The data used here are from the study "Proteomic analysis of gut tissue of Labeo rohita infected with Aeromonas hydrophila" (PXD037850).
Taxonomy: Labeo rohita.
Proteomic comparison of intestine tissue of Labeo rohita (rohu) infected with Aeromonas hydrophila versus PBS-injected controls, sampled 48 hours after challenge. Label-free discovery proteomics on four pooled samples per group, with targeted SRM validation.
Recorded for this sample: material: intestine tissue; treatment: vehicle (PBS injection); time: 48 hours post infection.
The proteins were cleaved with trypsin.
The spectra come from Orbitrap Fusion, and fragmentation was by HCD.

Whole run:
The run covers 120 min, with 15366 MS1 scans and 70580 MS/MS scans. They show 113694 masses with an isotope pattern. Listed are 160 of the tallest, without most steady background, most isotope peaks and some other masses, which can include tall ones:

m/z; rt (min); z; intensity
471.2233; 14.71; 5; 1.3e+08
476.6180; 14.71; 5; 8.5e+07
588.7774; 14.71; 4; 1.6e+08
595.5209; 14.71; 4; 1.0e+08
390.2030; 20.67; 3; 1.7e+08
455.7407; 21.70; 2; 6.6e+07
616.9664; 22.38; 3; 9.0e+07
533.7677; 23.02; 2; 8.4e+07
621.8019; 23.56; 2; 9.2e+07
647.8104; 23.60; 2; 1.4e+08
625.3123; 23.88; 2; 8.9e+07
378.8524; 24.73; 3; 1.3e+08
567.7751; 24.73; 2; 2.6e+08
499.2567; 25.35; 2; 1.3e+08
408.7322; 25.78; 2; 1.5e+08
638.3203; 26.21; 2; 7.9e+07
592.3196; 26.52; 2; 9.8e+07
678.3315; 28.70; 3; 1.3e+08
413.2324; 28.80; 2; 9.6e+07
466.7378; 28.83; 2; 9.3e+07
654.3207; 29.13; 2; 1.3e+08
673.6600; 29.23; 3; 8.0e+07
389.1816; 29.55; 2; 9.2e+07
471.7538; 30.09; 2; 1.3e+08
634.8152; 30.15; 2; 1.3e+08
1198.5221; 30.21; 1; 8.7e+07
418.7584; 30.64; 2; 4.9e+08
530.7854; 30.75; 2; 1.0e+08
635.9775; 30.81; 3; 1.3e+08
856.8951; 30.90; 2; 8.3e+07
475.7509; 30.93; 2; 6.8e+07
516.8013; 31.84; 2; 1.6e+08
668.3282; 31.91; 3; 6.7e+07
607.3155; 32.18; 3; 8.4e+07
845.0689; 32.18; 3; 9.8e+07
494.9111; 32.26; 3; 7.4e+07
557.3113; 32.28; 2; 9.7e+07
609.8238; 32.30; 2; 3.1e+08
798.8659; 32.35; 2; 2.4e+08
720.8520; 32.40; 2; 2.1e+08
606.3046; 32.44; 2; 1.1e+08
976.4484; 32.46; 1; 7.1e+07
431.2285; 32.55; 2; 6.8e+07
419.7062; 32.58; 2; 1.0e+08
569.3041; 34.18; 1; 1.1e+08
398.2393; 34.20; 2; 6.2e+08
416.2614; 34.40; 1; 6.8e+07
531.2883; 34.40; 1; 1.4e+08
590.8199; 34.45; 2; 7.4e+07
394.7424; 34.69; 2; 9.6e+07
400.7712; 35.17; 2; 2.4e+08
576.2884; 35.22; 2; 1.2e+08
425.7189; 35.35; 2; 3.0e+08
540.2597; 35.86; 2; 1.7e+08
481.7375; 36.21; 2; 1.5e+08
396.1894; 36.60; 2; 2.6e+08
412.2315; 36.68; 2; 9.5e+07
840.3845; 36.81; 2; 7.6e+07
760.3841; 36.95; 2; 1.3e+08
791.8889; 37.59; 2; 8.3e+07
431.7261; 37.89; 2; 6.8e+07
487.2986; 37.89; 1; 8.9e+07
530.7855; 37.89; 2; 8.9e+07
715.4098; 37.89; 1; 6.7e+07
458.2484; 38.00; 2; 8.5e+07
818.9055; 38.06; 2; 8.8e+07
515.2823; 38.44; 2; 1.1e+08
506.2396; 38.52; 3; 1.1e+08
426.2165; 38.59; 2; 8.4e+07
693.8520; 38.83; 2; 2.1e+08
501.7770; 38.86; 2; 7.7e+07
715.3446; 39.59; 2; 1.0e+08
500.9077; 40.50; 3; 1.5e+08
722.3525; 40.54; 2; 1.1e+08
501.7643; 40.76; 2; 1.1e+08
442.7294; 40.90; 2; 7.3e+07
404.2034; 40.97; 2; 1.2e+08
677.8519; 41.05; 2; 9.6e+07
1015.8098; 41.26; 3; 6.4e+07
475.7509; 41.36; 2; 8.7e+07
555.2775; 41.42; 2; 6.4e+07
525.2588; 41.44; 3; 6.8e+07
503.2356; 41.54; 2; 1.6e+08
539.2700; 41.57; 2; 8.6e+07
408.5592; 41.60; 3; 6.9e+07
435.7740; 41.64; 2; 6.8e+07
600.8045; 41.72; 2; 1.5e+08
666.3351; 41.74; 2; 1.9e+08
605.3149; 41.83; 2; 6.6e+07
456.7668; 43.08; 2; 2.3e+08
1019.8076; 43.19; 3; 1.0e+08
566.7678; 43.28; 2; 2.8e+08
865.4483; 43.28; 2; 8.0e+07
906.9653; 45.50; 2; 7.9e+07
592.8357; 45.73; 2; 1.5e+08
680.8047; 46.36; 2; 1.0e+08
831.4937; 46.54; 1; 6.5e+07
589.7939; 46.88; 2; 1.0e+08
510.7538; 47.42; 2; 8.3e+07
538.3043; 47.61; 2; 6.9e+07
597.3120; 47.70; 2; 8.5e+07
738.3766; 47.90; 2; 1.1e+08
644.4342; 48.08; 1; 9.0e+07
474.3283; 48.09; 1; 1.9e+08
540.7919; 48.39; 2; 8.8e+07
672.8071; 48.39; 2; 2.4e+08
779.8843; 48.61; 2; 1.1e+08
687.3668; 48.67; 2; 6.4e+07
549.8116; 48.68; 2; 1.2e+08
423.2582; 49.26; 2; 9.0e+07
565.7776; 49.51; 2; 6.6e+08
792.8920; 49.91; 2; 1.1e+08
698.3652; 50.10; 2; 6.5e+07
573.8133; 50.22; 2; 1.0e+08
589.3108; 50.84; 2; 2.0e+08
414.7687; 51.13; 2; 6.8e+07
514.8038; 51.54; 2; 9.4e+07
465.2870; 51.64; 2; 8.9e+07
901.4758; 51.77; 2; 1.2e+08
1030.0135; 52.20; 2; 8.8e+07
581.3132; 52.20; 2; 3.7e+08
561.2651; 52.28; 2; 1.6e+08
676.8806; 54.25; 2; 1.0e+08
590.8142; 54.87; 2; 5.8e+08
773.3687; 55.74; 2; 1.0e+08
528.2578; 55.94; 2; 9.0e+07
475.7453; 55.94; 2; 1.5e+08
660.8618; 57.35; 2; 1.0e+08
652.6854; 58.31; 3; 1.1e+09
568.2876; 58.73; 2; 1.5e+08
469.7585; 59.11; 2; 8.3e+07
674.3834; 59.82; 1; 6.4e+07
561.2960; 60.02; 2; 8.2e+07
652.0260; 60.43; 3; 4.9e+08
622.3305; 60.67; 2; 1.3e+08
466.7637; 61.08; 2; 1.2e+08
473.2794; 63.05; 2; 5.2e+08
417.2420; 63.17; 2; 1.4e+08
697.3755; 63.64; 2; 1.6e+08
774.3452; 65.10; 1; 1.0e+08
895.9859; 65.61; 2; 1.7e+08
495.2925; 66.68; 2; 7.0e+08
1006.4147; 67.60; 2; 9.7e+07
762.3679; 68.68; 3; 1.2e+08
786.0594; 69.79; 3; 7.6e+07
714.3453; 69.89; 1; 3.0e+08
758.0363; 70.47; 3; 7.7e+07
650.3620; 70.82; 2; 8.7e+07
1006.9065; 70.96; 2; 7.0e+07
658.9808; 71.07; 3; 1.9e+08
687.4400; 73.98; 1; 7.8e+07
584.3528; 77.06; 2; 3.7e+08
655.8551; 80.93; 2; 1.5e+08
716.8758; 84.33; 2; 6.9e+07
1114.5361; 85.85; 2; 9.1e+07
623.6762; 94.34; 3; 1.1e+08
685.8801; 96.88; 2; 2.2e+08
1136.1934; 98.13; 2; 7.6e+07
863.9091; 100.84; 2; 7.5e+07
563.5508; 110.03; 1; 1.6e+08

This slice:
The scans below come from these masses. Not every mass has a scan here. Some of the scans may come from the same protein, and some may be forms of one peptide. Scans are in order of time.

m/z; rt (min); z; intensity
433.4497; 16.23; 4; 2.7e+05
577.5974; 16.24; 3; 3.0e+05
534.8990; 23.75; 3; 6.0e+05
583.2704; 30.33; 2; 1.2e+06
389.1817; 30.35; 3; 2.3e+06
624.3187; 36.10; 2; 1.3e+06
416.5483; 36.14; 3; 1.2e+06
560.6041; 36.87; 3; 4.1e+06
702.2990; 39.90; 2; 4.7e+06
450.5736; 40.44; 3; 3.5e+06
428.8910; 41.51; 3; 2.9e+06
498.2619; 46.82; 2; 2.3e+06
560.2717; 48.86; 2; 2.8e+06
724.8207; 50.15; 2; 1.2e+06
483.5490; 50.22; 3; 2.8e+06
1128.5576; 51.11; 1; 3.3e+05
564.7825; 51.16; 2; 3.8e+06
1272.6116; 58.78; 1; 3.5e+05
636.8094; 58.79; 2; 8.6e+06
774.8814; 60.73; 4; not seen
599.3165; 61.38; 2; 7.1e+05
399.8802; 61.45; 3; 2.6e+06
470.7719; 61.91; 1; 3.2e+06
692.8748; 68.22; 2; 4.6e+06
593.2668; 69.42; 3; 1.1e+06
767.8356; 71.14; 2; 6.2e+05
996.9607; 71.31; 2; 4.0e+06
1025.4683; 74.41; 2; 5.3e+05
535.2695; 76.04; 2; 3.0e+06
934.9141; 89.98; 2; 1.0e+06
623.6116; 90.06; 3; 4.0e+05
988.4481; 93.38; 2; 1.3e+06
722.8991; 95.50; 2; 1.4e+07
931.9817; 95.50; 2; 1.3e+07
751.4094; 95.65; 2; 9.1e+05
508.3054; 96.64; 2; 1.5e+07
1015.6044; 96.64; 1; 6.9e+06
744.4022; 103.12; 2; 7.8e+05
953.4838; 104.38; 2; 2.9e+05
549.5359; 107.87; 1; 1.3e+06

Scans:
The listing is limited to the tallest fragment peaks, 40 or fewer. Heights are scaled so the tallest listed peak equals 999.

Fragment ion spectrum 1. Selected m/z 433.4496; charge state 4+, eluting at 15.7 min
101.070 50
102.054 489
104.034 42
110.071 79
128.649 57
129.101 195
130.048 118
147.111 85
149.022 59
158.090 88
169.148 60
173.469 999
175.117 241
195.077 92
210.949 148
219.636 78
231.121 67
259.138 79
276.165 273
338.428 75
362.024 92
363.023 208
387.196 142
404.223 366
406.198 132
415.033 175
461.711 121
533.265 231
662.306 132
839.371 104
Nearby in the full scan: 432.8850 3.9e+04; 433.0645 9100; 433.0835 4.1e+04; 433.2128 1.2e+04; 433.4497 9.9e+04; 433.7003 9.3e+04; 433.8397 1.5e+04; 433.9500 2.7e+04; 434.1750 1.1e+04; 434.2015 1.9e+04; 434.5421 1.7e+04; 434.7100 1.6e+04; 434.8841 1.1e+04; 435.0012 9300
Rank 1: KHNLC[+57.0215]GETEEEQTR
Confidence in the match: fairly confident
From: glutathione transferase (ROHU_018501, A0A498LT46)
Interpreted peaks:
mz,ion
101.070,immonium Q
102.054,immonium E
110.071,immonium H
158.090,y1-NH3+
175.117,y1+
259.138,y2-NH3+
276.165,y2+
387.196,y3-NH3+
404.223,y3+
461.711,b8-H2O++
533.265,y4+
662.306,y5+
839.371,b7+

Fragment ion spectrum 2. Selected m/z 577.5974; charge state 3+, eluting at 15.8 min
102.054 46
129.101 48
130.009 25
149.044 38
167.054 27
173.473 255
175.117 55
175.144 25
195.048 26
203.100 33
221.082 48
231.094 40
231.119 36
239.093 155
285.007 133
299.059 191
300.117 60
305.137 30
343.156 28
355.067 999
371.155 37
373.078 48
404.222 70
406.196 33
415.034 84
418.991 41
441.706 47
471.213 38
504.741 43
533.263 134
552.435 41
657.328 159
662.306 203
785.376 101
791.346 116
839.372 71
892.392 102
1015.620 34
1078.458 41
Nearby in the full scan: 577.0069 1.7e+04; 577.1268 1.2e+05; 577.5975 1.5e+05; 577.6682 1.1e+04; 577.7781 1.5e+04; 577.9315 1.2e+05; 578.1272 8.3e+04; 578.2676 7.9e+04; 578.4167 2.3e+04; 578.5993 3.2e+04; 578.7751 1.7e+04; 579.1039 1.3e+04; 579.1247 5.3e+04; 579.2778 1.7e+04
Same neutral mass as scan 1, at another charge and at about the same time. Recurring here: that scan's b7+, y1+, y3+, y4+ and y5+.
Rank 1: KHNLC[+57.0215]GETEEEQTR
Confidence in the match: confident
From: glutathione transferase (ROHU_018501, A0A498LT46)
Interpreted peaks:
mz,ion
102.054,immonium E
175.117,y1+
404.222,y3+
533.263,y4+
662.306,y5+
791.346,y6+
839.372,b7+
892.392,y7+
1078.458,y9+

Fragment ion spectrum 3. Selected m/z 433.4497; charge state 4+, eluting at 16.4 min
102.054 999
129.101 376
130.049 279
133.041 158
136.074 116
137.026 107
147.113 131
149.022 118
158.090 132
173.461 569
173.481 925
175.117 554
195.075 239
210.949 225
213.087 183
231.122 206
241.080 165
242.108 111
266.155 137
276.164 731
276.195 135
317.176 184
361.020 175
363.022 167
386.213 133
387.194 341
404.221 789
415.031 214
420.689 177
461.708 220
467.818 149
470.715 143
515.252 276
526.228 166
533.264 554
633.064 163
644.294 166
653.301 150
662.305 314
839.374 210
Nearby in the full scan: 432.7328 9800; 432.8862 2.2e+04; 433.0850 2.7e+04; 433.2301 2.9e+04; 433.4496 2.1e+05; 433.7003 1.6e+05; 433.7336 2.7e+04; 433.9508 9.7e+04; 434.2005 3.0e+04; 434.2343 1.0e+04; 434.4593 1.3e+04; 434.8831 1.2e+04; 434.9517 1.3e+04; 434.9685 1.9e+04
Same precursor as scan 1. The peaks in common include scan 1's b7+, y1+, y2+, y3+, y4+ and y5+.
Rank 1: KHNLC[+57.0215]GETEEEQTR
Confidence in the match: confident
From: glutathione transferase (ROHU_018501, A0A498LT46)
Interpreted peaks:
mz,ion
102.054,immonium E
133.041,immonium C(cam)
158.090,y1-NH3+
175.117,y1+
266.155,b2+
276.164,y2+
386.213,y3-H2O+
387.194,y3-NH3+
404.221,y3+
461.708,b8-H2O++
470.715,b8++
515.252,y4-H2O+
526.228,b9-H2O++
533.264,y4+
644.294,y5-H2O+
662.305,y5+
839.374,b7+

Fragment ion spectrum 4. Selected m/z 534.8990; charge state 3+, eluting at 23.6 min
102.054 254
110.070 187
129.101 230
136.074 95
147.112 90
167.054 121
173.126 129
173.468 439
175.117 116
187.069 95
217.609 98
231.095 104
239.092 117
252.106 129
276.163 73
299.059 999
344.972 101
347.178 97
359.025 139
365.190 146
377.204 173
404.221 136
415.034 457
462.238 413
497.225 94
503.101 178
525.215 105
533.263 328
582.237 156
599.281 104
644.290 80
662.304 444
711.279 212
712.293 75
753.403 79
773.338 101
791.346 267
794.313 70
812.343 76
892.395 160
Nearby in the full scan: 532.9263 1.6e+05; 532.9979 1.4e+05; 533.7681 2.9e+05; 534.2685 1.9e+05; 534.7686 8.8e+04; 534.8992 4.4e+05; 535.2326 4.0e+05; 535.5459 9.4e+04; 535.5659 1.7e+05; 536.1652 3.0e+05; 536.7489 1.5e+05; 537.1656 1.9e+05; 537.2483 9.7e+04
Against scan 1, the neutral mass is about 128.09 Da lighter. Shared peaks include that scan's y1+, y2+, y3+, y4+ and y5+. Moved by the same mass: that scan's b7+ to 711.279 (b6+ here).
Rank 1: HNLC[+57.0215]GETEEEQTR
Confidence in the match: confident
From: glutathione transferase (ROHU_018501, A0A498LT46)
Interpreted peaks:
mz,ion
102.054,immonium E
110.070,immonium H
175.117,y1+
252.106,b2+
276.163,y2+
347.178,b3-H2O+
365.190,b3+
404.221,y3+
497.225,a4+
525.215,b4+
533.263,y4+
582.237,b5+
644.290,y5-H2O+
662.304,y5+
711.279,b6+
773.338,y6-H2O+
791.346,y6+
794.313,b7-H2O+
892.395,y7+

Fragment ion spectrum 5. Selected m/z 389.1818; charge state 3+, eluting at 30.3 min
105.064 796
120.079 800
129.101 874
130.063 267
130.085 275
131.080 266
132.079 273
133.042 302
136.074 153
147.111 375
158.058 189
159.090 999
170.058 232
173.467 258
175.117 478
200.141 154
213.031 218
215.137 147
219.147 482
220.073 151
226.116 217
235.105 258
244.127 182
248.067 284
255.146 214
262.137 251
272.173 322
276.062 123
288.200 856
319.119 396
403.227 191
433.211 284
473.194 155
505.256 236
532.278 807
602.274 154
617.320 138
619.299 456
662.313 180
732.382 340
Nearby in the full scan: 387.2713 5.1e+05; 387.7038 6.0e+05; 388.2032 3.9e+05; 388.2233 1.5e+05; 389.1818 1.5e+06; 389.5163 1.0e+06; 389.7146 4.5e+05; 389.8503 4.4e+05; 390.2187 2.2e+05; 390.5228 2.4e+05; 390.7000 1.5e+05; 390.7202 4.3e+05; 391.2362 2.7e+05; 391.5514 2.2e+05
Rank 1: SC[+57.0215]WLNDKDK
Confidence in the match: confident
From: glutathione transferase (ROHU_018501, A0A498LT46)
Interpreted peaks:
mz,ion
129.101,y1-H2O+
130.085,y1-NH3+
133.042,immonium C(cam)
147.111,y1+
159.090,immonium W
220.073,a2+
244.127,y2-H2O+
248.067,b2+
262.137,y2+
473.194,internal-NDKD
505.256,y4+
602.274,y5-NH3+
619.299,y5+
732.382,y6+

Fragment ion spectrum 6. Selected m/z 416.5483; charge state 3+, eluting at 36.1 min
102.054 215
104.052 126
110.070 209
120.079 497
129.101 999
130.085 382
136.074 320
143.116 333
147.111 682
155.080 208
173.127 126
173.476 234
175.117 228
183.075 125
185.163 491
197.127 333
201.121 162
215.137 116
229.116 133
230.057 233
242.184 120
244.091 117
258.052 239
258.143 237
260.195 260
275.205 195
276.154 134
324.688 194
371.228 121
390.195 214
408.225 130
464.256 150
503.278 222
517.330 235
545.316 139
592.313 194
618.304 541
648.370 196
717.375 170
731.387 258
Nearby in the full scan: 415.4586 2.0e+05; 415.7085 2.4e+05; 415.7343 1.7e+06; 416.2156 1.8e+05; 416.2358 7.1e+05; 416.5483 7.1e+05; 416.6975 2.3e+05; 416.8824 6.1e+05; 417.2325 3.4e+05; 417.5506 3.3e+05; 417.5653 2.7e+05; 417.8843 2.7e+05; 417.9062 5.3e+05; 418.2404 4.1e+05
Rank 1: NNEELMEIKK
Confidence in the match: fairly confident
From: Annexin (ROHU_034122, A0A498L6W7)
Interpreted peaks:
mz,ion
102.054,immonium E
104.052,immonium M
129.101,y1-H2O+
130.085,y1-NH3+
147.111,y1+
275.205,y2+
324.688,y5++
517.330,y4+
648.370,y5+

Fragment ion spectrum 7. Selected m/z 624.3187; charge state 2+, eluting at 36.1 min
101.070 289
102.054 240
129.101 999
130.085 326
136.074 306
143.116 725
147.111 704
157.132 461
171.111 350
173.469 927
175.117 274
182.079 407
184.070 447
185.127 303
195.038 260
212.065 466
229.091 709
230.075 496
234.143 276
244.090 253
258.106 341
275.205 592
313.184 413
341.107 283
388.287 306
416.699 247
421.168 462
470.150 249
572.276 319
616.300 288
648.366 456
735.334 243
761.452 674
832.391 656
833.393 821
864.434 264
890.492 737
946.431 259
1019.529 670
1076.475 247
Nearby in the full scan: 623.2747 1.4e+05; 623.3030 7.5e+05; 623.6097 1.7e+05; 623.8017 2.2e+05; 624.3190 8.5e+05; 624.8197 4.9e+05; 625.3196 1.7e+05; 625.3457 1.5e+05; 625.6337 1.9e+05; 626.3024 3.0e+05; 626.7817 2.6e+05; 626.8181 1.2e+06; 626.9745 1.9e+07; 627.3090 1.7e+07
The same neutral mass as scan 6, at another charge and at about the same time. Shared peaks include that scan's y1+, y2+ and y5+.
Rank 1: NNEELMEIKK
Confidence in the match: confident
From: Annexin (ROHU_034122, A0A498L6W7)
Interpreted peaks:
mz,ion
102.054,immonium E
129.101,y1-H2O+
130.085,y1-NH3+
147.111,y1+
212.065,b2-NH3+
229.091,b2+
275.205,y2+
341.107,b3-NH3+
388.287,y3+
470.150,b4-NH3+
648.366,y5+
761.452,y6+
890.492,y7+
1019.529,y8+

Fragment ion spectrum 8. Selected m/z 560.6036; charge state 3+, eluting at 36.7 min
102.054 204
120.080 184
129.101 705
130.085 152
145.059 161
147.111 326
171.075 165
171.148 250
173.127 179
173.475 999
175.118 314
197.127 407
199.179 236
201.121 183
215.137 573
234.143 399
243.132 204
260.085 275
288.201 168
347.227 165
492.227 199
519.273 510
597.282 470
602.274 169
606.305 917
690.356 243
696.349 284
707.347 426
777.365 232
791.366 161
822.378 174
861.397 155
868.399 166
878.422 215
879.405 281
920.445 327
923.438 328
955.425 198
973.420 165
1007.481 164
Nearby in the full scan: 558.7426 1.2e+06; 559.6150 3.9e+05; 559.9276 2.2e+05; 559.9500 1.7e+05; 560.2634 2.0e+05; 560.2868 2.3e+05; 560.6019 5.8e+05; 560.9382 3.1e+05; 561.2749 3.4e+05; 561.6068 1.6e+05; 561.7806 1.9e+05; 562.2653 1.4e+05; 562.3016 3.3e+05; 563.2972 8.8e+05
Rank 1: ELEKDVSGDTSGDLSK
Confidence in the match: confident
From: Annexin (ROHU_034122, A0A498L6W7)
Interpreted peaks:
mz,ion
102.054,a1+
129.101,y1-H2O+
130.085,y1-NH3+
145.059,internal-SG
147.111,y1+
173.127,internal-LS-CO
201.121,internal-LS
215.137,a2+
234.143,y2+
243.132,b2+
260.085,internal-SGD
347.227,y3+
519.273,y5+
597.282,b5-H2O+
606.305,y6+
696.349,b6-H2O+
707.347,y7+
822.378,y8+
879.405,y9+
955.425,b9-H2O+

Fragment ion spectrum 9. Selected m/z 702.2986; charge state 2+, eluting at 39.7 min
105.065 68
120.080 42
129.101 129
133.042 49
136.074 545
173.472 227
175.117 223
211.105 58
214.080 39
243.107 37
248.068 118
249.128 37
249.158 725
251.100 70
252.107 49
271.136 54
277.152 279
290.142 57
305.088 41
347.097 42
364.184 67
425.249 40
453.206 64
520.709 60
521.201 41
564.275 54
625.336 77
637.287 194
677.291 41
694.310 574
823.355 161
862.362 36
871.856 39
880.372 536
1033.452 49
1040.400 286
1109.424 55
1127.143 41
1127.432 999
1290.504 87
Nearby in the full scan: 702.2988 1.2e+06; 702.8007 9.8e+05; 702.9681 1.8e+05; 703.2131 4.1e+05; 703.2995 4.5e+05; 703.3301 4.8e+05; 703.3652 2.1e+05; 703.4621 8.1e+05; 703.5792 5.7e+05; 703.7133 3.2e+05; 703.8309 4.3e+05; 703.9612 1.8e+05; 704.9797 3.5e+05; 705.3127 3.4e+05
Rank 1: LYSC[+57.0215]GEGPSYDR
Confidence in the match: confident
From: glutathione transferase (ROHU_018501, A0A498LT46)
Interpreted peaks:
mz,ion
133.042,immonium C(cam)
136.074,immonium Y
175.117,y1+
248.068,internal-SC[+57.0215]
249.158,a2+
251.100,internal-YS
277.152,b2+
290.142,y2+
305.088,internal-SC[+57.0215]G
347.097,internal-C[+57.0215]GE
364.184,b3+
453.206,y3+
520.709,y9++
637.287,y5+
694.310,y6+
823.355,y7+
862.362,y8-H2O+
880.372,y8+
1040.400,y9+
1109.424,y10-H2O+
1127.432,y10+
1290.504,y11+

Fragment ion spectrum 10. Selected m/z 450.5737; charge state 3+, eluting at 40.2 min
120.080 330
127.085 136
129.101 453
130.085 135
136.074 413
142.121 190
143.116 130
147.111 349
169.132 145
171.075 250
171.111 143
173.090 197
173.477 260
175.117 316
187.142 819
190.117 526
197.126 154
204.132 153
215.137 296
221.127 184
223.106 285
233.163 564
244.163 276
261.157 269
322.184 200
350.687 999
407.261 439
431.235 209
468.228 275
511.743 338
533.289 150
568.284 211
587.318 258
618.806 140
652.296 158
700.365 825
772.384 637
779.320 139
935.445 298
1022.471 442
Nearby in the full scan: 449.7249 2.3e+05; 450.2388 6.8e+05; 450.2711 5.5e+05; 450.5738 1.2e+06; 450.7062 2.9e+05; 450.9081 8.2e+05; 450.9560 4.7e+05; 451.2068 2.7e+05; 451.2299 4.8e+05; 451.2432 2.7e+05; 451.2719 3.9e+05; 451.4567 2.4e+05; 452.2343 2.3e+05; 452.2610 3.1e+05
Rank 1: LTLSYGGEREPK
Confidence in the match: confident
From: Annexin (ROHU_034122, A0A498L6W7)
Interpreted peaks:
mz,ion
129.101,y1-H2O+
130.085,y1-NH3+
136.074,immonium Y
147.111,y1+
187.142,a2+
197.126,b2-H2O+
215.137,b2+
244.163,y2+
468.228,y8++
511.743,y9++
568.284,y10++
618.806,y11++
772.384,y7+
935.445,y8+
1022.471,y9+

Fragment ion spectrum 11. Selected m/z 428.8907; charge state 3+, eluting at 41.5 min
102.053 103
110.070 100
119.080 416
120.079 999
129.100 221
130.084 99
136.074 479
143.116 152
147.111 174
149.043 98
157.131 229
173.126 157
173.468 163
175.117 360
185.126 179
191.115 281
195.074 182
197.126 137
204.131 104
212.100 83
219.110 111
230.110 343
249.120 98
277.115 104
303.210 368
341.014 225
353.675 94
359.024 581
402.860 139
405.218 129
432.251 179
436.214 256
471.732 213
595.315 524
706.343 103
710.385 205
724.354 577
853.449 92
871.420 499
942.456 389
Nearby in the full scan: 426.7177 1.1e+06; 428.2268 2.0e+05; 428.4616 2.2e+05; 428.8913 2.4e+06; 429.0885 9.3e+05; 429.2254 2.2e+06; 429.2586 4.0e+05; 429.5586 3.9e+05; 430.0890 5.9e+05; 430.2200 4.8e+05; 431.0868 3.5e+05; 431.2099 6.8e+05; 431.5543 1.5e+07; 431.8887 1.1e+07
Rank 1: TQIAFEYEKR
Confidence in the match: confident
From: Annexin (ROHU_034122, A0A498L6W7)
Interpreted peaks:
mz,ion
102.053,immonium E
120.079,immonium F
136.074,immonium Y
157.131,internal-IA-CO
175.117,y1+
185.126,internal-IA
191.115,internal-AF-CO
212.100,b2-H2O+
219.110,internal-AF
230.110,b2+
249.120,internal-FE-CO
277.115,internal-FE
303.210,y2+
353.675,y5-H2O++
432.251,y3+
436.214,y6++
471.732,y7++
595.315,y4+
706.343,y5-H2O+
724.354,y5+
871.420,y6+
942.456,y7+

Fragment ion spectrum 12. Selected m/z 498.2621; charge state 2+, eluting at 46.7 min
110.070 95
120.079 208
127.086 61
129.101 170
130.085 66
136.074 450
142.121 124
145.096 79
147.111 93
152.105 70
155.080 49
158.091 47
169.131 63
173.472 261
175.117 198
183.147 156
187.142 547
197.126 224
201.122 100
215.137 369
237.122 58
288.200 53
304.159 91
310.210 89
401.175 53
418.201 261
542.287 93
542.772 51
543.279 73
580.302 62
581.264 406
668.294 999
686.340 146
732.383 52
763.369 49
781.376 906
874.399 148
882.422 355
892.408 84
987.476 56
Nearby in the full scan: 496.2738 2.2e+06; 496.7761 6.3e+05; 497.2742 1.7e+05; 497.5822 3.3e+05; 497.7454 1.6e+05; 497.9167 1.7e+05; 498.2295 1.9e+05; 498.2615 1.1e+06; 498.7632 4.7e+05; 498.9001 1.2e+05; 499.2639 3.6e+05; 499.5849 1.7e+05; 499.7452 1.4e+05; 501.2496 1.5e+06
Relative to scan 10, the neutral mass is about 354.19 Da lighter. Recurring here: scan 10's b2+. Shifted by that mass: that scan's y7+ to 418.201 (y4+ here), y8+ to 581.264 (y5+ here), y9+ to 668.294 (y6+ here).
Rank 1: LTLSYGGER
Confidence in the match: confident
From: Annexin (ROHU_034122, A0A498L6W7)
Interpreted peaks:
mz,ion
136.074,immonium Y
158.091,y1-NH3+
175.117,y1+
187.142,a2+
197.126,b2-H2O+
201.122,internal-LS
215.137,b2+
304.159,y2+
310.210,b3-H2O+
401.175,y4-NH3+
418.201,y4+
581.264,y5+
668.294,y6+
763.369,y7-H2O+
781.376,y7+
882.422,y8+

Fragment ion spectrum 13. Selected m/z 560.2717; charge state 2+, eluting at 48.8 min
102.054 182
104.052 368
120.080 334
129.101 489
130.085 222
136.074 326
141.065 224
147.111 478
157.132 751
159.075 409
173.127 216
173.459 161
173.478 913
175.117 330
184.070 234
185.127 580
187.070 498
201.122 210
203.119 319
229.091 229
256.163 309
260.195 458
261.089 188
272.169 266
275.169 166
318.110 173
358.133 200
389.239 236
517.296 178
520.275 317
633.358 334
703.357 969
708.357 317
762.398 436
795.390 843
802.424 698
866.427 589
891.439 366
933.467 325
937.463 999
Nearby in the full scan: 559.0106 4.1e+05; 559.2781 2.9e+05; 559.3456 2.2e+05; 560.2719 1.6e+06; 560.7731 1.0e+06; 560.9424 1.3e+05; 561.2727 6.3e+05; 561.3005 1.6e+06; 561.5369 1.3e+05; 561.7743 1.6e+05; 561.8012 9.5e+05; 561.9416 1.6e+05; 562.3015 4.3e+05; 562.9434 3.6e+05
Compared with scan 7, the neutral mass is about 128.09 Da lighter. Recurring here: that scan's b2+ and y1+. Moved by the same mass: that scan's y3+ to 260.195 (y2+ here), y5+ to 520.275 (y4+ here), y6+ to 633.358 (y5+ here), y7+ to 762.398 (y6+ here), y8+ to 891.439 (y7+ here).
Rank 1: NNEELMEIK
Confidence in the match: confident
From: Annexin (ROHU_034122, A0A498L6W7)
Interpreted peaks:
mz,ion
102.054,immonium E
104.052,immonium M
129.101,y1-H2O+
130.085,y1-NH3+
147.111,y1+
229.091,b2+
260.195,y2+
358.133,b3+
389.239,y3+
520.275,y4+
633.358,y5+
762.398,y6+
891.439,y7+

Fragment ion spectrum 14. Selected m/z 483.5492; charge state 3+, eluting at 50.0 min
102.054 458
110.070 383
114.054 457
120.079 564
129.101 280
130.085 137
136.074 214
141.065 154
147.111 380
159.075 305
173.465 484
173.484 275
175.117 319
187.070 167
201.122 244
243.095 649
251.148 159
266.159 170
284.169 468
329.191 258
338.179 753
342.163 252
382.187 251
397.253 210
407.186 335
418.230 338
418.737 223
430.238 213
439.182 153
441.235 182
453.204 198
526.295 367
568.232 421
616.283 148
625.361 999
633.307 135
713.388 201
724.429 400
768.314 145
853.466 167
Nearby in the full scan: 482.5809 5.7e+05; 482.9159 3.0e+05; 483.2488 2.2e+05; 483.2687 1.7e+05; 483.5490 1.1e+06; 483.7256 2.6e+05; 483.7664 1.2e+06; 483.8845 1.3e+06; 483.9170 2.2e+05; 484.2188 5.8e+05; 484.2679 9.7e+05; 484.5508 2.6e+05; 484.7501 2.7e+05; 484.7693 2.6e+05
Rank 1: MLHPEC[+57.0215]LDDYR
Confidence in the match: confident
From: glutathione transferase (ROHU_018501, A0A498LT46)
Interpreted peaks:
mz,ion
102.054,immonium E
110.070,immonium H
136.074,immonium Y
175.117,y1+
338.179,y2+
382.187,b3+
453.204,y3+
568.232,y4+
768.314,b6+

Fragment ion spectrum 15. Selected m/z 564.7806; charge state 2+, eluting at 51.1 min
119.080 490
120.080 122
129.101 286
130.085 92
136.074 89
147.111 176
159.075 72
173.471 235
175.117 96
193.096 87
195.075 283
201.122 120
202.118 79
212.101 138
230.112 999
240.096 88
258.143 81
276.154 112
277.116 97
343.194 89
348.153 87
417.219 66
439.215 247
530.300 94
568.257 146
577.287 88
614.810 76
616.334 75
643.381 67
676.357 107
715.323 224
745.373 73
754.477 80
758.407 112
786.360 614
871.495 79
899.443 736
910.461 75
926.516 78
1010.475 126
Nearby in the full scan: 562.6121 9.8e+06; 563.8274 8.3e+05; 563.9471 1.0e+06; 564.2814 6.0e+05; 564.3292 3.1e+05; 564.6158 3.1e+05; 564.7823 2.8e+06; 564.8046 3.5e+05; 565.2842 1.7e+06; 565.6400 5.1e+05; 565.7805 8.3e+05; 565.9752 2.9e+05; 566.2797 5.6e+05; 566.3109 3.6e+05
Compared with scan 11, this peptide measures about 156.10 Da lighter. Recurring here: that scan's b2+. Moved by the same mass: scan 11's y2+ to 147.111 (y1+ here), y3+ to 276.154 (y2+ here), y4+ to 439.215 (y3+ here), y5+ to 568.257 (y4+ here), y6+ to 715.323 (y5+ here).
Rank 1: TQIAFEYEK
Confidence in the match: confident
From: Annexin (ROHU_034122, A0A498L6W7)
Interpreted peaks:
mz,ion
120.080,immonium F
129.101,y1-H2O+
130.085,y1-NH3+
136.074,immonium Y
147.111,y1+
202.118,a2+
212.101,b2-H2O+
230.112,b2+
258.143,y2-H2O+
276.154,y2+
277.116,internal-FE
343.194,b3+
348.153,internal-AFE
439.215,y3+
568.257,y4+
715.323,y5+
786.360,y6+
899.443,y7+
1010.475,y8-NH3+

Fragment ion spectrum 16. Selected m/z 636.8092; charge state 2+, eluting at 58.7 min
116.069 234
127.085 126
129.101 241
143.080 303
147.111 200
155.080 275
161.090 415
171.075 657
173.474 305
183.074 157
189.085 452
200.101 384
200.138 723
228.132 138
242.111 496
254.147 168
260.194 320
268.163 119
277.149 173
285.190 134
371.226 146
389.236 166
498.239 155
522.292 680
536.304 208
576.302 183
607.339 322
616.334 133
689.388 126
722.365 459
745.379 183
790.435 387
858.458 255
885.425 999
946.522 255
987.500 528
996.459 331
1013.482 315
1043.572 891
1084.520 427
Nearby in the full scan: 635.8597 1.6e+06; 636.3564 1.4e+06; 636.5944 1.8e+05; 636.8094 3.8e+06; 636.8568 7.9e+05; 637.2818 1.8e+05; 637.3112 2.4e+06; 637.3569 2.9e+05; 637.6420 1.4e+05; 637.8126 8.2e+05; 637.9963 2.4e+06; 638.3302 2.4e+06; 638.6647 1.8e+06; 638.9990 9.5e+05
Rank 1: STAQYDAFELK
Confidence in the match: confident
From: Annexin (ROHU_034122, A0A498L6W7)
Interpreted peaks:
mz,ion
129.101,y1-H2O+
147.111,y1+
161.090,a2+
171.075,b2-H2O+
189.085,b2+
200.101,internal-AQ
242.111,b3-H2O+
260.194,y2+
371.226,y3-H2O+
389.236,y3+
498.239,y8-H2O++
536.304,y4+
607.339,y5+
722.365,y6+
885.425,y7+
996.459,y8-NH3+
1013.482,y8+
1084.520,y9+
Probable co-eluting peptide: NIPGVTLQSVSR/2 at m/z 635.86, with b2+ 228.132, y5+ 576.302, y6+ 689.388, y7+ 790.435, y9+ 946.522, y10+ 1043.572

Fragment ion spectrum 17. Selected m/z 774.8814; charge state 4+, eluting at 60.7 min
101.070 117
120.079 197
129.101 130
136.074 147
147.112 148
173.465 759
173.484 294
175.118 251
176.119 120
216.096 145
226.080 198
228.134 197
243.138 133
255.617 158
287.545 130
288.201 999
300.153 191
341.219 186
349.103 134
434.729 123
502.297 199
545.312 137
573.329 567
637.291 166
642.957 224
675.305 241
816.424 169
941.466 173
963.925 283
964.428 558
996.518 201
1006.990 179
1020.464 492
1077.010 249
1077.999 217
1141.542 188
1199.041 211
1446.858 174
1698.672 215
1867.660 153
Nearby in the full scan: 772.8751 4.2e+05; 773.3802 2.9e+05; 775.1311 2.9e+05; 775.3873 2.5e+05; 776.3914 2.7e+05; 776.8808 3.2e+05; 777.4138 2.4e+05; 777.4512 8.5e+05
Rank 1: KHNLC[+57.0215]GETEEEQTRVDILENQAVDLR
Confidence in the match: fairly confident
From: glutathione transferase (ROHU_018501, A0A498LT46)
Interpreted peaks:
mz,ion
101.070,immonium Q
175.118,y1+
243.138,y4-NH3++
288.201,y2+
502.297,y4+
573.329,y5+
642.957,b16+++
941.466,y16-NH3++
963.925,b16++
964.428,b16++ 13C
1020.464,b17++
1077.010,b18++
1141.542,b19++

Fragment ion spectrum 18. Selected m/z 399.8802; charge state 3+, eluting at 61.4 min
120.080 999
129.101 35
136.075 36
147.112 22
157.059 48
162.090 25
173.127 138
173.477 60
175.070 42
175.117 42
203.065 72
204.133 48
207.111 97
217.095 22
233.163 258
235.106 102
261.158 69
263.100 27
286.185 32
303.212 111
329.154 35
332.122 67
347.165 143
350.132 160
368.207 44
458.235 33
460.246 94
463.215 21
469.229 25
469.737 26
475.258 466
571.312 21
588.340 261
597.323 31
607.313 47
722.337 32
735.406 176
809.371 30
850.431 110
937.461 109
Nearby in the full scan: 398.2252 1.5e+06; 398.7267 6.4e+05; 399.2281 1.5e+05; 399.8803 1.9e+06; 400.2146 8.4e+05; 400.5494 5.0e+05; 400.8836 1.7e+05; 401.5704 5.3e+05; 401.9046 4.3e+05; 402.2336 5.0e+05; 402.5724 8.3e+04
Rank 1: LFSDFLGDRK
Confidence in the match: confident
From: glutathione transferase (ROHU_018501, A0A498LT46)
Interpreted peaks:
mz,ion
120.080,immonium F
129.101,y1-H2O+
147.112,y1+
175.070,internal-SD-CO
203.065,internal-SD
207.111,internal-FS-CO
217.095,internal-FS-H2O
233.163,a2+
235.106,internal-FS
261.158,b2+
263.100,internal-DF
286.185,y2-NH3+
303.212,y2+
329.154,internal-GDR
332.122,internal-FSD-H2O
350.132,internal-FSD
368.207,y6++
458.235,y4-NH3+
463.215,b4+
475.258,y4+
571.312,y5-NH3+
588.340,y5+
735.406,y6+
850.431,y7+
937.461,y8+

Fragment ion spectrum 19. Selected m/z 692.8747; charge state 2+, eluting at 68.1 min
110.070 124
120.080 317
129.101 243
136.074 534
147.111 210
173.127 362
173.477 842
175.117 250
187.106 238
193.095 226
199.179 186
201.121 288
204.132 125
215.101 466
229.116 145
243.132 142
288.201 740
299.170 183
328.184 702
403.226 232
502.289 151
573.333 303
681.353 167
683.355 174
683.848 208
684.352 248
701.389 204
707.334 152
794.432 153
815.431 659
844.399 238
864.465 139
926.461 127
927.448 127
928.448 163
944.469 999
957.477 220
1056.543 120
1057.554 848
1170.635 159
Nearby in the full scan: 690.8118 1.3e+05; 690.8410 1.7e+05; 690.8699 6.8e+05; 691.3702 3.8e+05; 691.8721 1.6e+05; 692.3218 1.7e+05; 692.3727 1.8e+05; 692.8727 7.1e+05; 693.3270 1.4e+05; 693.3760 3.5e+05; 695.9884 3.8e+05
Against scan 17, the neutral mass is about 1711.76 Da lighter. The peaks in common include that scan's y1+, y2+, y4+ and y5+.
Rank 1: VDILENQAVDLR
Confidence in the match: confident
From: glutathione transferase (ROHU_018501, A0A498LT46)
Interpreted peaks:
mz,ion
175.117,y1+
187.106,a2+
201.121,internal-DI-CO
215.101,b2+
229.116,internal-DI
243.132,internal-LE
288.201,y2+
299.170,internal-QAV
328.184,b3+
403.226,y3+
502.289,y4+
573.333,y5+
684.352,b6+
701.389,y6+
815.431,y7+
926.461,y8-H2O+
927.448,y8-NH3+
944.469,y8+
1057.554,y9+
1170.635,y10+

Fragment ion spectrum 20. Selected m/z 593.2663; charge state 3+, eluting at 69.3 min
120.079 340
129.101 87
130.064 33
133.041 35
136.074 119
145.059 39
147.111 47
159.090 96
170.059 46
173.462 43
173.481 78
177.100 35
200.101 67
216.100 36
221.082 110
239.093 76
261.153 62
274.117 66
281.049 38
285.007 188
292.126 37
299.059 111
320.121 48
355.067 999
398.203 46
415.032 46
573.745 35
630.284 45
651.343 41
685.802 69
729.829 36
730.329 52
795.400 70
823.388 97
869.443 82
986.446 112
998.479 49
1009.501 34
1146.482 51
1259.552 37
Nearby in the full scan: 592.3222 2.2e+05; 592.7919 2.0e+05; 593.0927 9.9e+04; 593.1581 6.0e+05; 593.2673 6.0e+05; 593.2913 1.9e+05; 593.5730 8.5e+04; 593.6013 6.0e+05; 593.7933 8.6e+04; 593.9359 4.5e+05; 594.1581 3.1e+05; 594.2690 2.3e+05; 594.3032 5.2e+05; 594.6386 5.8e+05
Rank 1: N[+0.9840]GFAQLC[+57.0215]YGDFDKNK
Confidence in the match: fairly confident
From: glutathione transferase (ROHU_018501, A0A498LT46)
Interpreted peaks:
mz,ion
120.079,immonium F
129.101,y1-H2O+
133.041,immonium C(cam)
136.074,immonium Y
145.059,a2+
147.111,y1+
261.153,y2+
292.126,a3+
320.121,b3+
573.745,y9++
630.284,y10++
651.343,y5+
685.802,y11-NH3++
729.829,y12++
730.329,y12++ 13C
823.388,y7+
986.446,y8+
1146.482,y9+
1259.552,y10+

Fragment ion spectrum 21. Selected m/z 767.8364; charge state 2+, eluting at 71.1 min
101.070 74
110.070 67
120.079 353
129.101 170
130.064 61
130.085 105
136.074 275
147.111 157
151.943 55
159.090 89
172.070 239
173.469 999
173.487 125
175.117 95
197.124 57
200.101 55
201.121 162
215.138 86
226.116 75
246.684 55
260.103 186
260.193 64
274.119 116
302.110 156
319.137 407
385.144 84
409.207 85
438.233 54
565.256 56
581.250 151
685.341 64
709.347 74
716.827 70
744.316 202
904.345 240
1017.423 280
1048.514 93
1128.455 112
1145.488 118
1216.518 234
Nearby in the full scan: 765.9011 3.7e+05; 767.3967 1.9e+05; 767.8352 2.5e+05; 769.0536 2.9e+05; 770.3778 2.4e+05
Rank 1: NGFAQLC[+57.0215]YGDFDK
Confidence in the match: confident
From: glutathione transferase (ROHU_018501, A0A498LT46)
Interpreted peaks:
mz,ion
101.070,immonium Q
120.079,immonium F
129.101,y1-H2O+
130.085,y1-NH3+
136.074,immonium Y
147.111,y1+
172.070,b2+
200.101,internal-AQ
274.119,internal-LC[+57.0215]
302.110,b3-NH3+
319.137,b3+
409.207,y3+
581.250,y5+
744.316,y6+
904.345,y7+
1017.423,y8+
1128.455,y9-NH3+
1145.488,y9+
1216.518,y10+

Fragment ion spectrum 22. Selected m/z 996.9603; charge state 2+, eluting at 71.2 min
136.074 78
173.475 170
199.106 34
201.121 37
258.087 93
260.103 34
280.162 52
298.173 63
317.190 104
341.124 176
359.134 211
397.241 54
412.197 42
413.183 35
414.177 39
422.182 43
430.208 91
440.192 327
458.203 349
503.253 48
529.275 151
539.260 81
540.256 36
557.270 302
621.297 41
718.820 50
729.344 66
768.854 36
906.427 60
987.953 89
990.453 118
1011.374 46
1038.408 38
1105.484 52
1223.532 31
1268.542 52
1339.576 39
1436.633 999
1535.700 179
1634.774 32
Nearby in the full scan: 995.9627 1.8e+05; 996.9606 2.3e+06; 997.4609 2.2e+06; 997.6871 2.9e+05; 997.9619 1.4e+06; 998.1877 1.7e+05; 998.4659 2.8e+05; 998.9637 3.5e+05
Rank 1: C[+57.0215]PTVVPAYDFNPEADAAR
Confidence in the match: confident
From: Annexin (ROHU_034122, A0A498L6W7)
Interpreted peaks:
mz,ion
136.074,immonium Y
199.106,internal-PT
201.121,internal-TV
258.087,b2+
280.162,internal-PTV-H2O
298.173,internal-PTV
317.190,y3+
341.124,b3-H2O+
359.134,b3+
397.241,internal-PTVV
430.208,a4+
440.192,b4-H2O+
458.203,b4+
503.253,y5+
529.275,a5+
539.260,b5-H2O+
557.270,b5+
718.820,y13++
729.344,y7+
987.953,p-H2O++
990.453,y9+
1105.484,y10+
1268.542,y11+
1339.576,y12+
1436.633,y13+
1535.700,y14+
1634.774,y15+

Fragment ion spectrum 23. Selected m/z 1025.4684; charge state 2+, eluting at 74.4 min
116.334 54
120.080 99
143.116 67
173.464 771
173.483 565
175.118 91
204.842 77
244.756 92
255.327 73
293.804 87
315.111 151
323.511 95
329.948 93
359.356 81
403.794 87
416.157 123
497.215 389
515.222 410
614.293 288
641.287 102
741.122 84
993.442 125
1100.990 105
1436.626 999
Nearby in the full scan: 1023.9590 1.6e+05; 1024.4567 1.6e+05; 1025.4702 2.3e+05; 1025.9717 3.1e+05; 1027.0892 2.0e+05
Rank 1: [+57.0215]-C[+57.0215]PTVVPAYDFNPEADAAR
Confidence in the match: doubtful
From: Annexin (ROHU_034122, A0A498L6W7), if the peptide is right
Interpreted peaks:
mz,ion
120.080,immonium F
175.118,y1+
315.111,b2+
416.157,b3+
497.215,b4-H2O+
515.222,b4+
614.293,b5+
1436.626,y13+

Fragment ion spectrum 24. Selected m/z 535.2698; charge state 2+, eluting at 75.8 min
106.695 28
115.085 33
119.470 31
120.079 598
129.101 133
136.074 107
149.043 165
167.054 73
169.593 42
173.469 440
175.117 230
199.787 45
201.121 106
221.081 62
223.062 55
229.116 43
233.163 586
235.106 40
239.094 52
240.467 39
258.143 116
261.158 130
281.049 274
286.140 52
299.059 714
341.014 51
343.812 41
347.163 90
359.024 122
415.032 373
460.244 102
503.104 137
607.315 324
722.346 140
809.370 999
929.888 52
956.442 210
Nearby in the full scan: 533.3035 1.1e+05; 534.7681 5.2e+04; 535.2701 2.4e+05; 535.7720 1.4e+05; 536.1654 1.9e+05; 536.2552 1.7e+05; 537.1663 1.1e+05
Relative to scan 18, this peptide measures about 128.09 Da lighter. The peaks in common include scan 18's b2+. Moved by the same mass: scan 18's y2+ to 175.117 (y1+ here), y4+ to 347.163 (y3+ here), y5+ to 460.244 (y4+ here), y6+ to 607.315 (y5+ here), y7+ to 722.346 (y6+ here).
Rank 1: LFSDFLGDR
Confidence in the match: confident
From: glutathione transferase (ROHU_018501, A0A498LT46)
Interpreted peaks:
mz,ion
120.079,immonium F
175.117,y1+
233.163,a2+
235.106,internal-FS
261.158,b2+
286.140,internal-LGD
347.163,y3+
460.244,y4+
607.315,y5+
722.346,y6+
809.370,y7+
956.442,y8+

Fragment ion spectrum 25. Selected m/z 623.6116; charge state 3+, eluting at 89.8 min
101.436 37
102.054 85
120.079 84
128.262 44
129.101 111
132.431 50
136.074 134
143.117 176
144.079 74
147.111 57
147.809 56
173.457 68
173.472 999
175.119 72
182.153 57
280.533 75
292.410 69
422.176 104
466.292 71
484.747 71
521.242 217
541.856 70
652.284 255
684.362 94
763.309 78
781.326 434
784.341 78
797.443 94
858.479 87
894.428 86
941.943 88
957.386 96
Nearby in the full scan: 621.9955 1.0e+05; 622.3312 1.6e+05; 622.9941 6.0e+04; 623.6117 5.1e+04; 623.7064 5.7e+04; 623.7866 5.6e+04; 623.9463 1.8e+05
Rank 1: GLGTDEEC[+57.0215]LIEMVC[+57.0215]SR
Confidence in the match: fairly confident
From: Annexin (ROHU_034122, A0A498L6W7)
Interpreted peaks:
mz,ion
102.054,immonium E
143.117,a2+
175.119,y1+
422.176,y3+
521.242,y4+
652.284,y5+
763.309,y6-H2O+
781.326,y6+
894.428,y7+
957.386,b9-H2O+

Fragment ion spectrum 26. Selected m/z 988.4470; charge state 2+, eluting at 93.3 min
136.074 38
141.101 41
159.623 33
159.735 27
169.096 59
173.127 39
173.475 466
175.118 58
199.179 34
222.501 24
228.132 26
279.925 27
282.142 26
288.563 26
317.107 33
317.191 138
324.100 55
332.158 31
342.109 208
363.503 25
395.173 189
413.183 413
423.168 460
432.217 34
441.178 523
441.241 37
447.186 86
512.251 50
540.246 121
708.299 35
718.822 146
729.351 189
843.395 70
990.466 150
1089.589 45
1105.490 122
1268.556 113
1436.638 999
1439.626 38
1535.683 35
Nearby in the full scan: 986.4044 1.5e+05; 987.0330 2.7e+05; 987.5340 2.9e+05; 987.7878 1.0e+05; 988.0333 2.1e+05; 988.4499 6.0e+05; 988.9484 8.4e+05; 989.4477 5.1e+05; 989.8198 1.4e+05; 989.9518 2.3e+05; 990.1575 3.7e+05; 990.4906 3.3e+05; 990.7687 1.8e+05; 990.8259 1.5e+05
Relative to scan 22, this peptide measures about 17.03 Da lighter. Shared peaks include scan 22's y3+, y7+, y9+, y10+, y11+, y13+, y13++ and y14+. Shifted by that mass: that scan's b3+ to 342.109, b4+ to 441.178, b5+ to 540.246.
Rank 1: C[+39.9949]PTVVPAYDFNPEADAAR
Confidence in the match: leaning
From: Annexin (ROHU_034122, A0A498L6W7), if the peptide is right
Interpreted peaks:
mz,ion
136.074,immonium Y
141.101,internal-PA-CO
169.096,internal-PA
175.118,y1+
317.191,y3+
324.100,b3-H2O+
332.158,internal-PAY
342.109,b3+
413.183,a4+
423.168,b4-H2O+
432.217,y4+
441.178,b4+
447.186,internal-PAYD
512.251,a5+
540.246,b5+
708.299,internal-PAYDFN
718.822,y13++
729.351,y7+
843.395,y8+
990.466,y9+
1105.490,y10+
1268.556,y11+
1436.638,y13+
1535.683,y14+

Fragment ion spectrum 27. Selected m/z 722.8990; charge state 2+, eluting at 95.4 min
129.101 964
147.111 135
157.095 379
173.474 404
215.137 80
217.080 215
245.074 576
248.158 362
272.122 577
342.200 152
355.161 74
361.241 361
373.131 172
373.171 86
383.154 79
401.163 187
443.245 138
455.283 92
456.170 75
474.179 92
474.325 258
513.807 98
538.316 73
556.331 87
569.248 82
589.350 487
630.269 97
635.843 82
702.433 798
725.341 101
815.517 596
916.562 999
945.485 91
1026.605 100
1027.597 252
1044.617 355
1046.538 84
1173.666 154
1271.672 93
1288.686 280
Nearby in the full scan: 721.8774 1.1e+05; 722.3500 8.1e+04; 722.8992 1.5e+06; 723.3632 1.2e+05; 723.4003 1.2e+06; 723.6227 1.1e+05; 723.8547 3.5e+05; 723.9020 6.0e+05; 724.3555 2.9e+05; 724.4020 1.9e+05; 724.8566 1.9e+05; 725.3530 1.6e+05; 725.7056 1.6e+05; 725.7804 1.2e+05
Rank 1: GVDEQTIIDILTK
Confidence in the match: confident
From: Annexin (ROHU_034122, A0A498L6W7)
Interpreted peaks:
mz,ion
129.101,a2+
147.111,y1+
157.095,b2+
215.137,internal-TI
217.080,internal-DE-CO
245.074,internal-DE
248.158,y2+
272.122,b3+
342.200,internal-IID
361.241,y3+
373.131,internal-DEQ
373.171,a4+
383.154,b4-H2O+
401.163,b4+
443.245,internal-TIID
455.283,internal-IIDI
474.179,internal-DEQT
474.325,y4+
513.807,y9-H2O++
589.350,y5+
630.269,b6+
635.843,y11-H2O++
702.433,y6+
725.341,b7-H2O+
815.517,y7+
916.562,y8+
1026.605,y9-H2O+
1027.597,y9-NH3+
1044.617,y9+
1173.666,y10+
1271.672,y11-NH3+
1288.686,y11+

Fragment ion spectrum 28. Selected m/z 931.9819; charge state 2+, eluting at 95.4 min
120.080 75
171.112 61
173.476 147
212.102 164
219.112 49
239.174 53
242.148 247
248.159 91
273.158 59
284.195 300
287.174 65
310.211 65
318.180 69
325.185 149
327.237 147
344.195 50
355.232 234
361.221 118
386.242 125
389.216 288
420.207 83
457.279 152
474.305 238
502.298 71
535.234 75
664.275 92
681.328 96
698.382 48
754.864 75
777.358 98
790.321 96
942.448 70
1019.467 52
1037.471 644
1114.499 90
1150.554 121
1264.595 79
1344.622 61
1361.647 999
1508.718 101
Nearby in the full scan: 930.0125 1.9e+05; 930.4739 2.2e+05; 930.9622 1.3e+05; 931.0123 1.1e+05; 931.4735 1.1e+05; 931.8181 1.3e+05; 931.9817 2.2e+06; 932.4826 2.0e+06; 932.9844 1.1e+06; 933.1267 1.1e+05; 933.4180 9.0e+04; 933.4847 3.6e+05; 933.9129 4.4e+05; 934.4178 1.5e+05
Rank 1: LGLAFPNLPYLEDGDTK
Confidence in the match: confident
From: glutathione transferase (ROHU_018501, A0A498LT46)
Interpreted peaks:
mz,ion
120.080,immonium F
171.112,b2+
212.102,internal-PN
219.112,internal-AF
242.148,internal-GLA
248.159,y2+
284.195,b3+
325.185,internal-PNL
327.237,a4+
355.232,b4+
389.216,internal-GLAF
420.207,y4+
474.305,a5+
502.298,b5+
535.234,y5+
664.275,y6+
681.328,y12++
698.382,internal-PNLPYL
754.864,y13++
777.358,y7+
1019.467,y9-H2O+
1037.471,y9+
1150.554,y10+
1264.595,y11+
1344.622,y12-NH3+
1361.647,y12+
1508.718,y13+

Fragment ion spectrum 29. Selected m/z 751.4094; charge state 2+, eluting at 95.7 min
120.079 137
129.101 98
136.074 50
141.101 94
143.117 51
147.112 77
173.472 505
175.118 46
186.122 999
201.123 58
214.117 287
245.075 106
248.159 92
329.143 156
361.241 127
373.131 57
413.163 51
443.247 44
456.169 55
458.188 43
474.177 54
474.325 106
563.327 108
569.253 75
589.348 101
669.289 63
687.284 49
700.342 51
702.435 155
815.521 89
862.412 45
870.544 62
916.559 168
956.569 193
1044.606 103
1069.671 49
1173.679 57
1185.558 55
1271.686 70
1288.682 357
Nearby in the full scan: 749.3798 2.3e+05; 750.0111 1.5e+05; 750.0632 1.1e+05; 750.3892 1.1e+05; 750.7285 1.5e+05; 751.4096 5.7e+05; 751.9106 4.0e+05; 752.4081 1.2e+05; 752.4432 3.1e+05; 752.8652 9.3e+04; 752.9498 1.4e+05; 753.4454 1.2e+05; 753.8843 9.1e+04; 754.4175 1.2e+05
Compared with scan 27, this peptide measures about 57.02 Da heavier. The peaks in common include that scan's y4+, y5+, y6+, y7+, y8+, y9+, y10+ and y11+. Shifted by that mass: scan 27's b2+ to 214.117, b3+ to 329.143, b4+ to 458.188, b6+ to 687.284.
Rank 1: [+57.0215]-GVDEQTIIDILTK
Confidence in the match: leaning
From: Annexin (ROHU_034122, A0A498L6W7), if the peptide is right
Interpreted peaks:
mz,ion
129.101,y1-H2O+
147.112,y1+
186.122,a2+
214.117,b2+
245.075,internal-DE
248.159,y2+
329.143,b3+
361.241,y3+
373.131,internal-DEQ
443.247,internal-TIID
458.188,b4+
474.177,internal-DEQT
474.325,y4+
589.348,y5+
669.289,b6-H2O+
687.284,b6+
702.435,y6+
815.521,y7+
916.559,y8+
1044.606,y9+
1173.679,y10+
1271.686,y11-NH3+
1288.682,y11+

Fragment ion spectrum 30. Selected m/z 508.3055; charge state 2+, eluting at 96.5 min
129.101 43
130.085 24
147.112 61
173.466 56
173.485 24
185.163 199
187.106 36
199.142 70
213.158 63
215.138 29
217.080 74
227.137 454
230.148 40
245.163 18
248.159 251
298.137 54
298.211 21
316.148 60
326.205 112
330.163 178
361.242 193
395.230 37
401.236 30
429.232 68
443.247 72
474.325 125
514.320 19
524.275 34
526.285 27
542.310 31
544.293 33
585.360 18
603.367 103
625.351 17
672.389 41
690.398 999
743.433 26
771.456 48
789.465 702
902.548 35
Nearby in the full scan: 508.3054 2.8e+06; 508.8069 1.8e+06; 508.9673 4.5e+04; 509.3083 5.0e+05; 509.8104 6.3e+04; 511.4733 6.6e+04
Rank 1: [+42.0106]-AIVSEILTK
Confidence in the match: confident
From: Annexin (ROHU_034122, A0A498L6W7)
Interpreted peaks:
mz,ion
129.101,y1-H2O+
130.085,y1-NH3+
147.112,y1+
185.163,internal-IV-CO
187.106,internal-VS
199.142,a2+
213.158,internal-IV
215.138,internal-LT
217.080,internal-SE
227.137,b2+
230.148,y2-H2O+
248.159,y2+
298.137,internal-VSE-H2O
298.211,a3+
316.148,internal-VSE
326.205,b3+
330.163,internal-SEI
361.242,y3+
395.230,b4-H2O+
429.232,internal-IVSE
443.247,internal-SEIL
474.325,y4+
585.360,y5-H2O+
603.367,y5+
672.389,y6-H2O+
690.398,y6+
771.456,y7-H2O+
789.465,y7+
902.548,y8+

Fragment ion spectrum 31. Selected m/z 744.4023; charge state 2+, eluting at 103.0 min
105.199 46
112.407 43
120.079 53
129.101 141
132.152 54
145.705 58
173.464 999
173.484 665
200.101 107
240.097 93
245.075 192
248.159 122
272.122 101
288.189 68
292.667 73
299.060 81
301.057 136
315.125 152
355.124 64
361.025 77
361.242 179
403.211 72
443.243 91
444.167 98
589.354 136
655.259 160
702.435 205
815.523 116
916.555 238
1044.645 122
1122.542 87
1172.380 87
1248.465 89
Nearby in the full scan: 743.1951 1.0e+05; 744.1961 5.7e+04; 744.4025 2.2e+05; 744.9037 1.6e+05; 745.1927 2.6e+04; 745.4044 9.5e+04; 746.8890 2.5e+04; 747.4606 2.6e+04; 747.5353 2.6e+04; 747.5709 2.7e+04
Against scan 27, the neutral mass is about 43.01 Da heavier. Recurring here: that scan's y2+, y3+, y5+, y6+, y7+ and y8+. Shifted by that mass: that scan's b2+ to 200.101, b3+ to 315.125, b4+ to 444.167.
Rank 1: [+43.0058]-GVDEQTIIDILTK
Confidence in the match: fairly confident
From: Annexin (ROHU_034122, A0A498L6W7)
Interpreted peaks:
mz,ion
129.101,y1-H2O+
200.101,b2+
248.159,y2+
315.125,b3+
361.242,y3+
443.243,internal-TIID
444.167,b4+
589.354,y5+
655.259,b6-H2O+
702.435,y6+
815.523,y7+
916.555,y8+
1044.645,y9+

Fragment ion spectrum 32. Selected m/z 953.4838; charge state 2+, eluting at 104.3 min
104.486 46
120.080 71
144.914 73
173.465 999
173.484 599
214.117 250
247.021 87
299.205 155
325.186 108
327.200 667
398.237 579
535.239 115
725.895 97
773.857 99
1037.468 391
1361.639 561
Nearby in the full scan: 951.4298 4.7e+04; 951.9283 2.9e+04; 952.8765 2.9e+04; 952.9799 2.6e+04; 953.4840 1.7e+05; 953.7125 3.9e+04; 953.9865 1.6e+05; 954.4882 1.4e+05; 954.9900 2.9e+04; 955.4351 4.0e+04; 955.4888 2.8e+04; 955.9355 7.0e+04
Rank 1: [+43.0058]-LGLAFPNLPYLEDGDTK
Confidence in the match: tentative
From: glutathione transferase (ROHU_018501, A0A498LT46), if the peptide is right
Interpreted peaks:
mz,ion
120.080,immonium F
214.117,b2+
299.205,a3+
325.186,internal-PNL
327.200,b3+
398.237,b4+
1037.468,y9+
1361.639,y12+

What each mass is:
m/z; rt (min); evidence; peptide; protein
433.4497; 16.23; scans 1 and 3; KHNLC[+57.0215]GETEEEQTR; glutathione transferase (A0A498LT46)
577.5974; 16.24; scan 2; KHNLC[+57.0215]GETEEEQTR; glutathione transferase (A0A498LT46)
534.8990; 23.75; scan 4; HNLC[+57.0215]GETEEEQTR; glutathione transferase (A0A498LT46)
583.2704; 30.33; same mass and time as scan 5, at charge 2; SC[+57.0215]WLNDKDK; glutathione transferase (A0A498LT46)
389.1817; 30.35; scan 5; SC[+57.0215]WLNDKDK; glutathione transferase (A0A498LT46)
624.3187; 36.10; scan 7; NNEELMEIKK; Annexin (A0A498L6W7)
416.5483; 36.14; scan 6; NNEELMEIKK; Annexin (A0A498L6W7)
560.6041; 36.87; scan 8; ELEKDVSGDTSGDLSK; Annexin (A0A498L6W7)
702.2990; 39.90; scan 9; LYSC[+57.0215]GEGPSYDR; glutathione transferase (A0A498LT46)
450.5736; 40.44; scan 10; LTLSYGGEREPK; Annexin (A0A498L6W7)
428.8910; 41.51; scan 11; TQIAFEYEKR; Annexin (A0A498L6W7)
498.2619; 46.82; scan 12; LTLSYGGER; Annexin (A0A498L6W7)
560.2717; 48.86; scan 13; NNEELMEIK; Annexin (A0A498L6W7)
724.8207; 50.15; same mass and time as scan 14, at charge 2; MLHPEC[+57.0215]LDDYR; glutathione transferase (A0A498LT46)
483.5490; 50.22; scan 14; MLHPEC[+57.0215]LDDYR; glutathione transferase (A0A498LT46)
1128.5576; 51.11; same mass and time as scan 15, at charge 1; TQIAFEYEK; Annexin (A0A498L6W7)
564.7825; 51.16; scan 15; TQIAFEYEK; Annexin (A0A498L6W7)
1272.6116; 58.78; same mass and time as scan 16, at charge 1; STAQYDAFELK; Annexin (A0A498L6W7)
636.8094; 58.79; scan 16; STAQYDAFELK; Annexin (A0A498L6W7)
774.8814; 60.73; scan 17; KHNLC[+57.0215]GETEEEQTRVDILENQAVDLR; glutathione transferase (A0A498LT46)
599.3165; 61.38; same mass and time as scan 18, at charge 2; LFSDFLGDRK; glutathione transferase (A0A498LT46)
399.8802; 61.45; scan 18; LFSDFLGDRK; glutathione transferase (A0A498LT46)
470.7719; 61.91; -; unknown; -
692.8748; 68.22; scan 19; VDILENQAVDLR; glutathione transferase (A0A498LT46)
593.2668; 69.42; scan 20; N[+0.9840]GFAQLC[+57.0215]YGDFDKNK; glutathione transferase (A0A498LT46)
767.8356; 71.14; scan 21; NGFAQLC[+57.0215]YGDFDK; glutathione transferase (A0A498LT46)
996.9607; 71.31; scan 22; C[+57.0215]PTVVPAYDFNPEADAAR; Annexin (A0A498L6W7)
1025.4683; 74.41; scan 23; [+57.0215]-C[+57.0215]PTVVPAYDFNPEADAAR (only a guess); Annexin (A0A498L6W7), if the peptide is right
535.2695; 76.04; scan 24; LFSDFLGDR; glutathione transferase (A0A498LT46)
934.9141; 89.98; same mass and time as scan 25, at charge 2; GLGTDEEC[+57.0215]LIEMVC[+57.0215]SR; Annexin (A0A498L6W7)
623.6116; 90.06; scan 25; GLGTDEEC[+57.0215]LIEMVC[+57.0215]SR; Annexin (A0A498L6W7)
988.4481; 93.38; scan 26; C[+39.9949]PTVVPAYDFNPEADAAR (uncertain); Annexin (A0A498L6W7), if the peptide is right
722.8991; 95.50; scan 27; GVDEQTIIDILTK; Annexin (A0A498L6W7)
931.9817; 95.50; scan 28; LGLAFPNLPYLEDGDTK; glutathione transferase (A0A498LT46)
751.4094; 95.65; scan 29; [+57.0215]-GVDEQTIIDILTK (uncertain); Annexin (A0A498L6W7), if the peptide is right
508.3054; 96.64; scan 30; [+42.0106]-AIVSEILTK; Annexin (A0A498L6W7)
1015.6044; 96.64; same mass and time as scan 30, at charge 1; [+42.0106]-AIVSEILTK; Annexin (A0A498L6W7)
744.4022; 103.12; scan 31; [+43.0058]-GVDEQTIIDILTK; Annexin (A0A498L6W7)
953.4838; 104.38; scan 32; [+43.0058]-LGLAFPNLPYLEDGDTK (only a guess); glutathione transferase (A0A498LT46), if the peptide is right
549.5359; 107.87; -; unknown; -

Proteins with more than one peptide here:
- Scans 1, 2, 3, 4, 5, 9, 14, 17, 18, 19, 20, 21, 24 and 28: 12 peptides of glutathione transferase (ROHU_018501, A0A498LT46). These scans cover residues 65-102, 116-156, 169-178 and 201-211 of its 252 residues. Scan 32 may belong here too.
- Scans 6, 7, 8, 10, 11, 12, 13, 15, 16, 22, 25, 27, 30 and 31: 12 peptides of Annexin (ROHU_034122, A0A498L6W7). These scans cover residues 2-40, 49-61, 68-77, 104-114, 119-144 and 153-168 of its 338 residues. Scans 23, 26 and 29 may belong here too.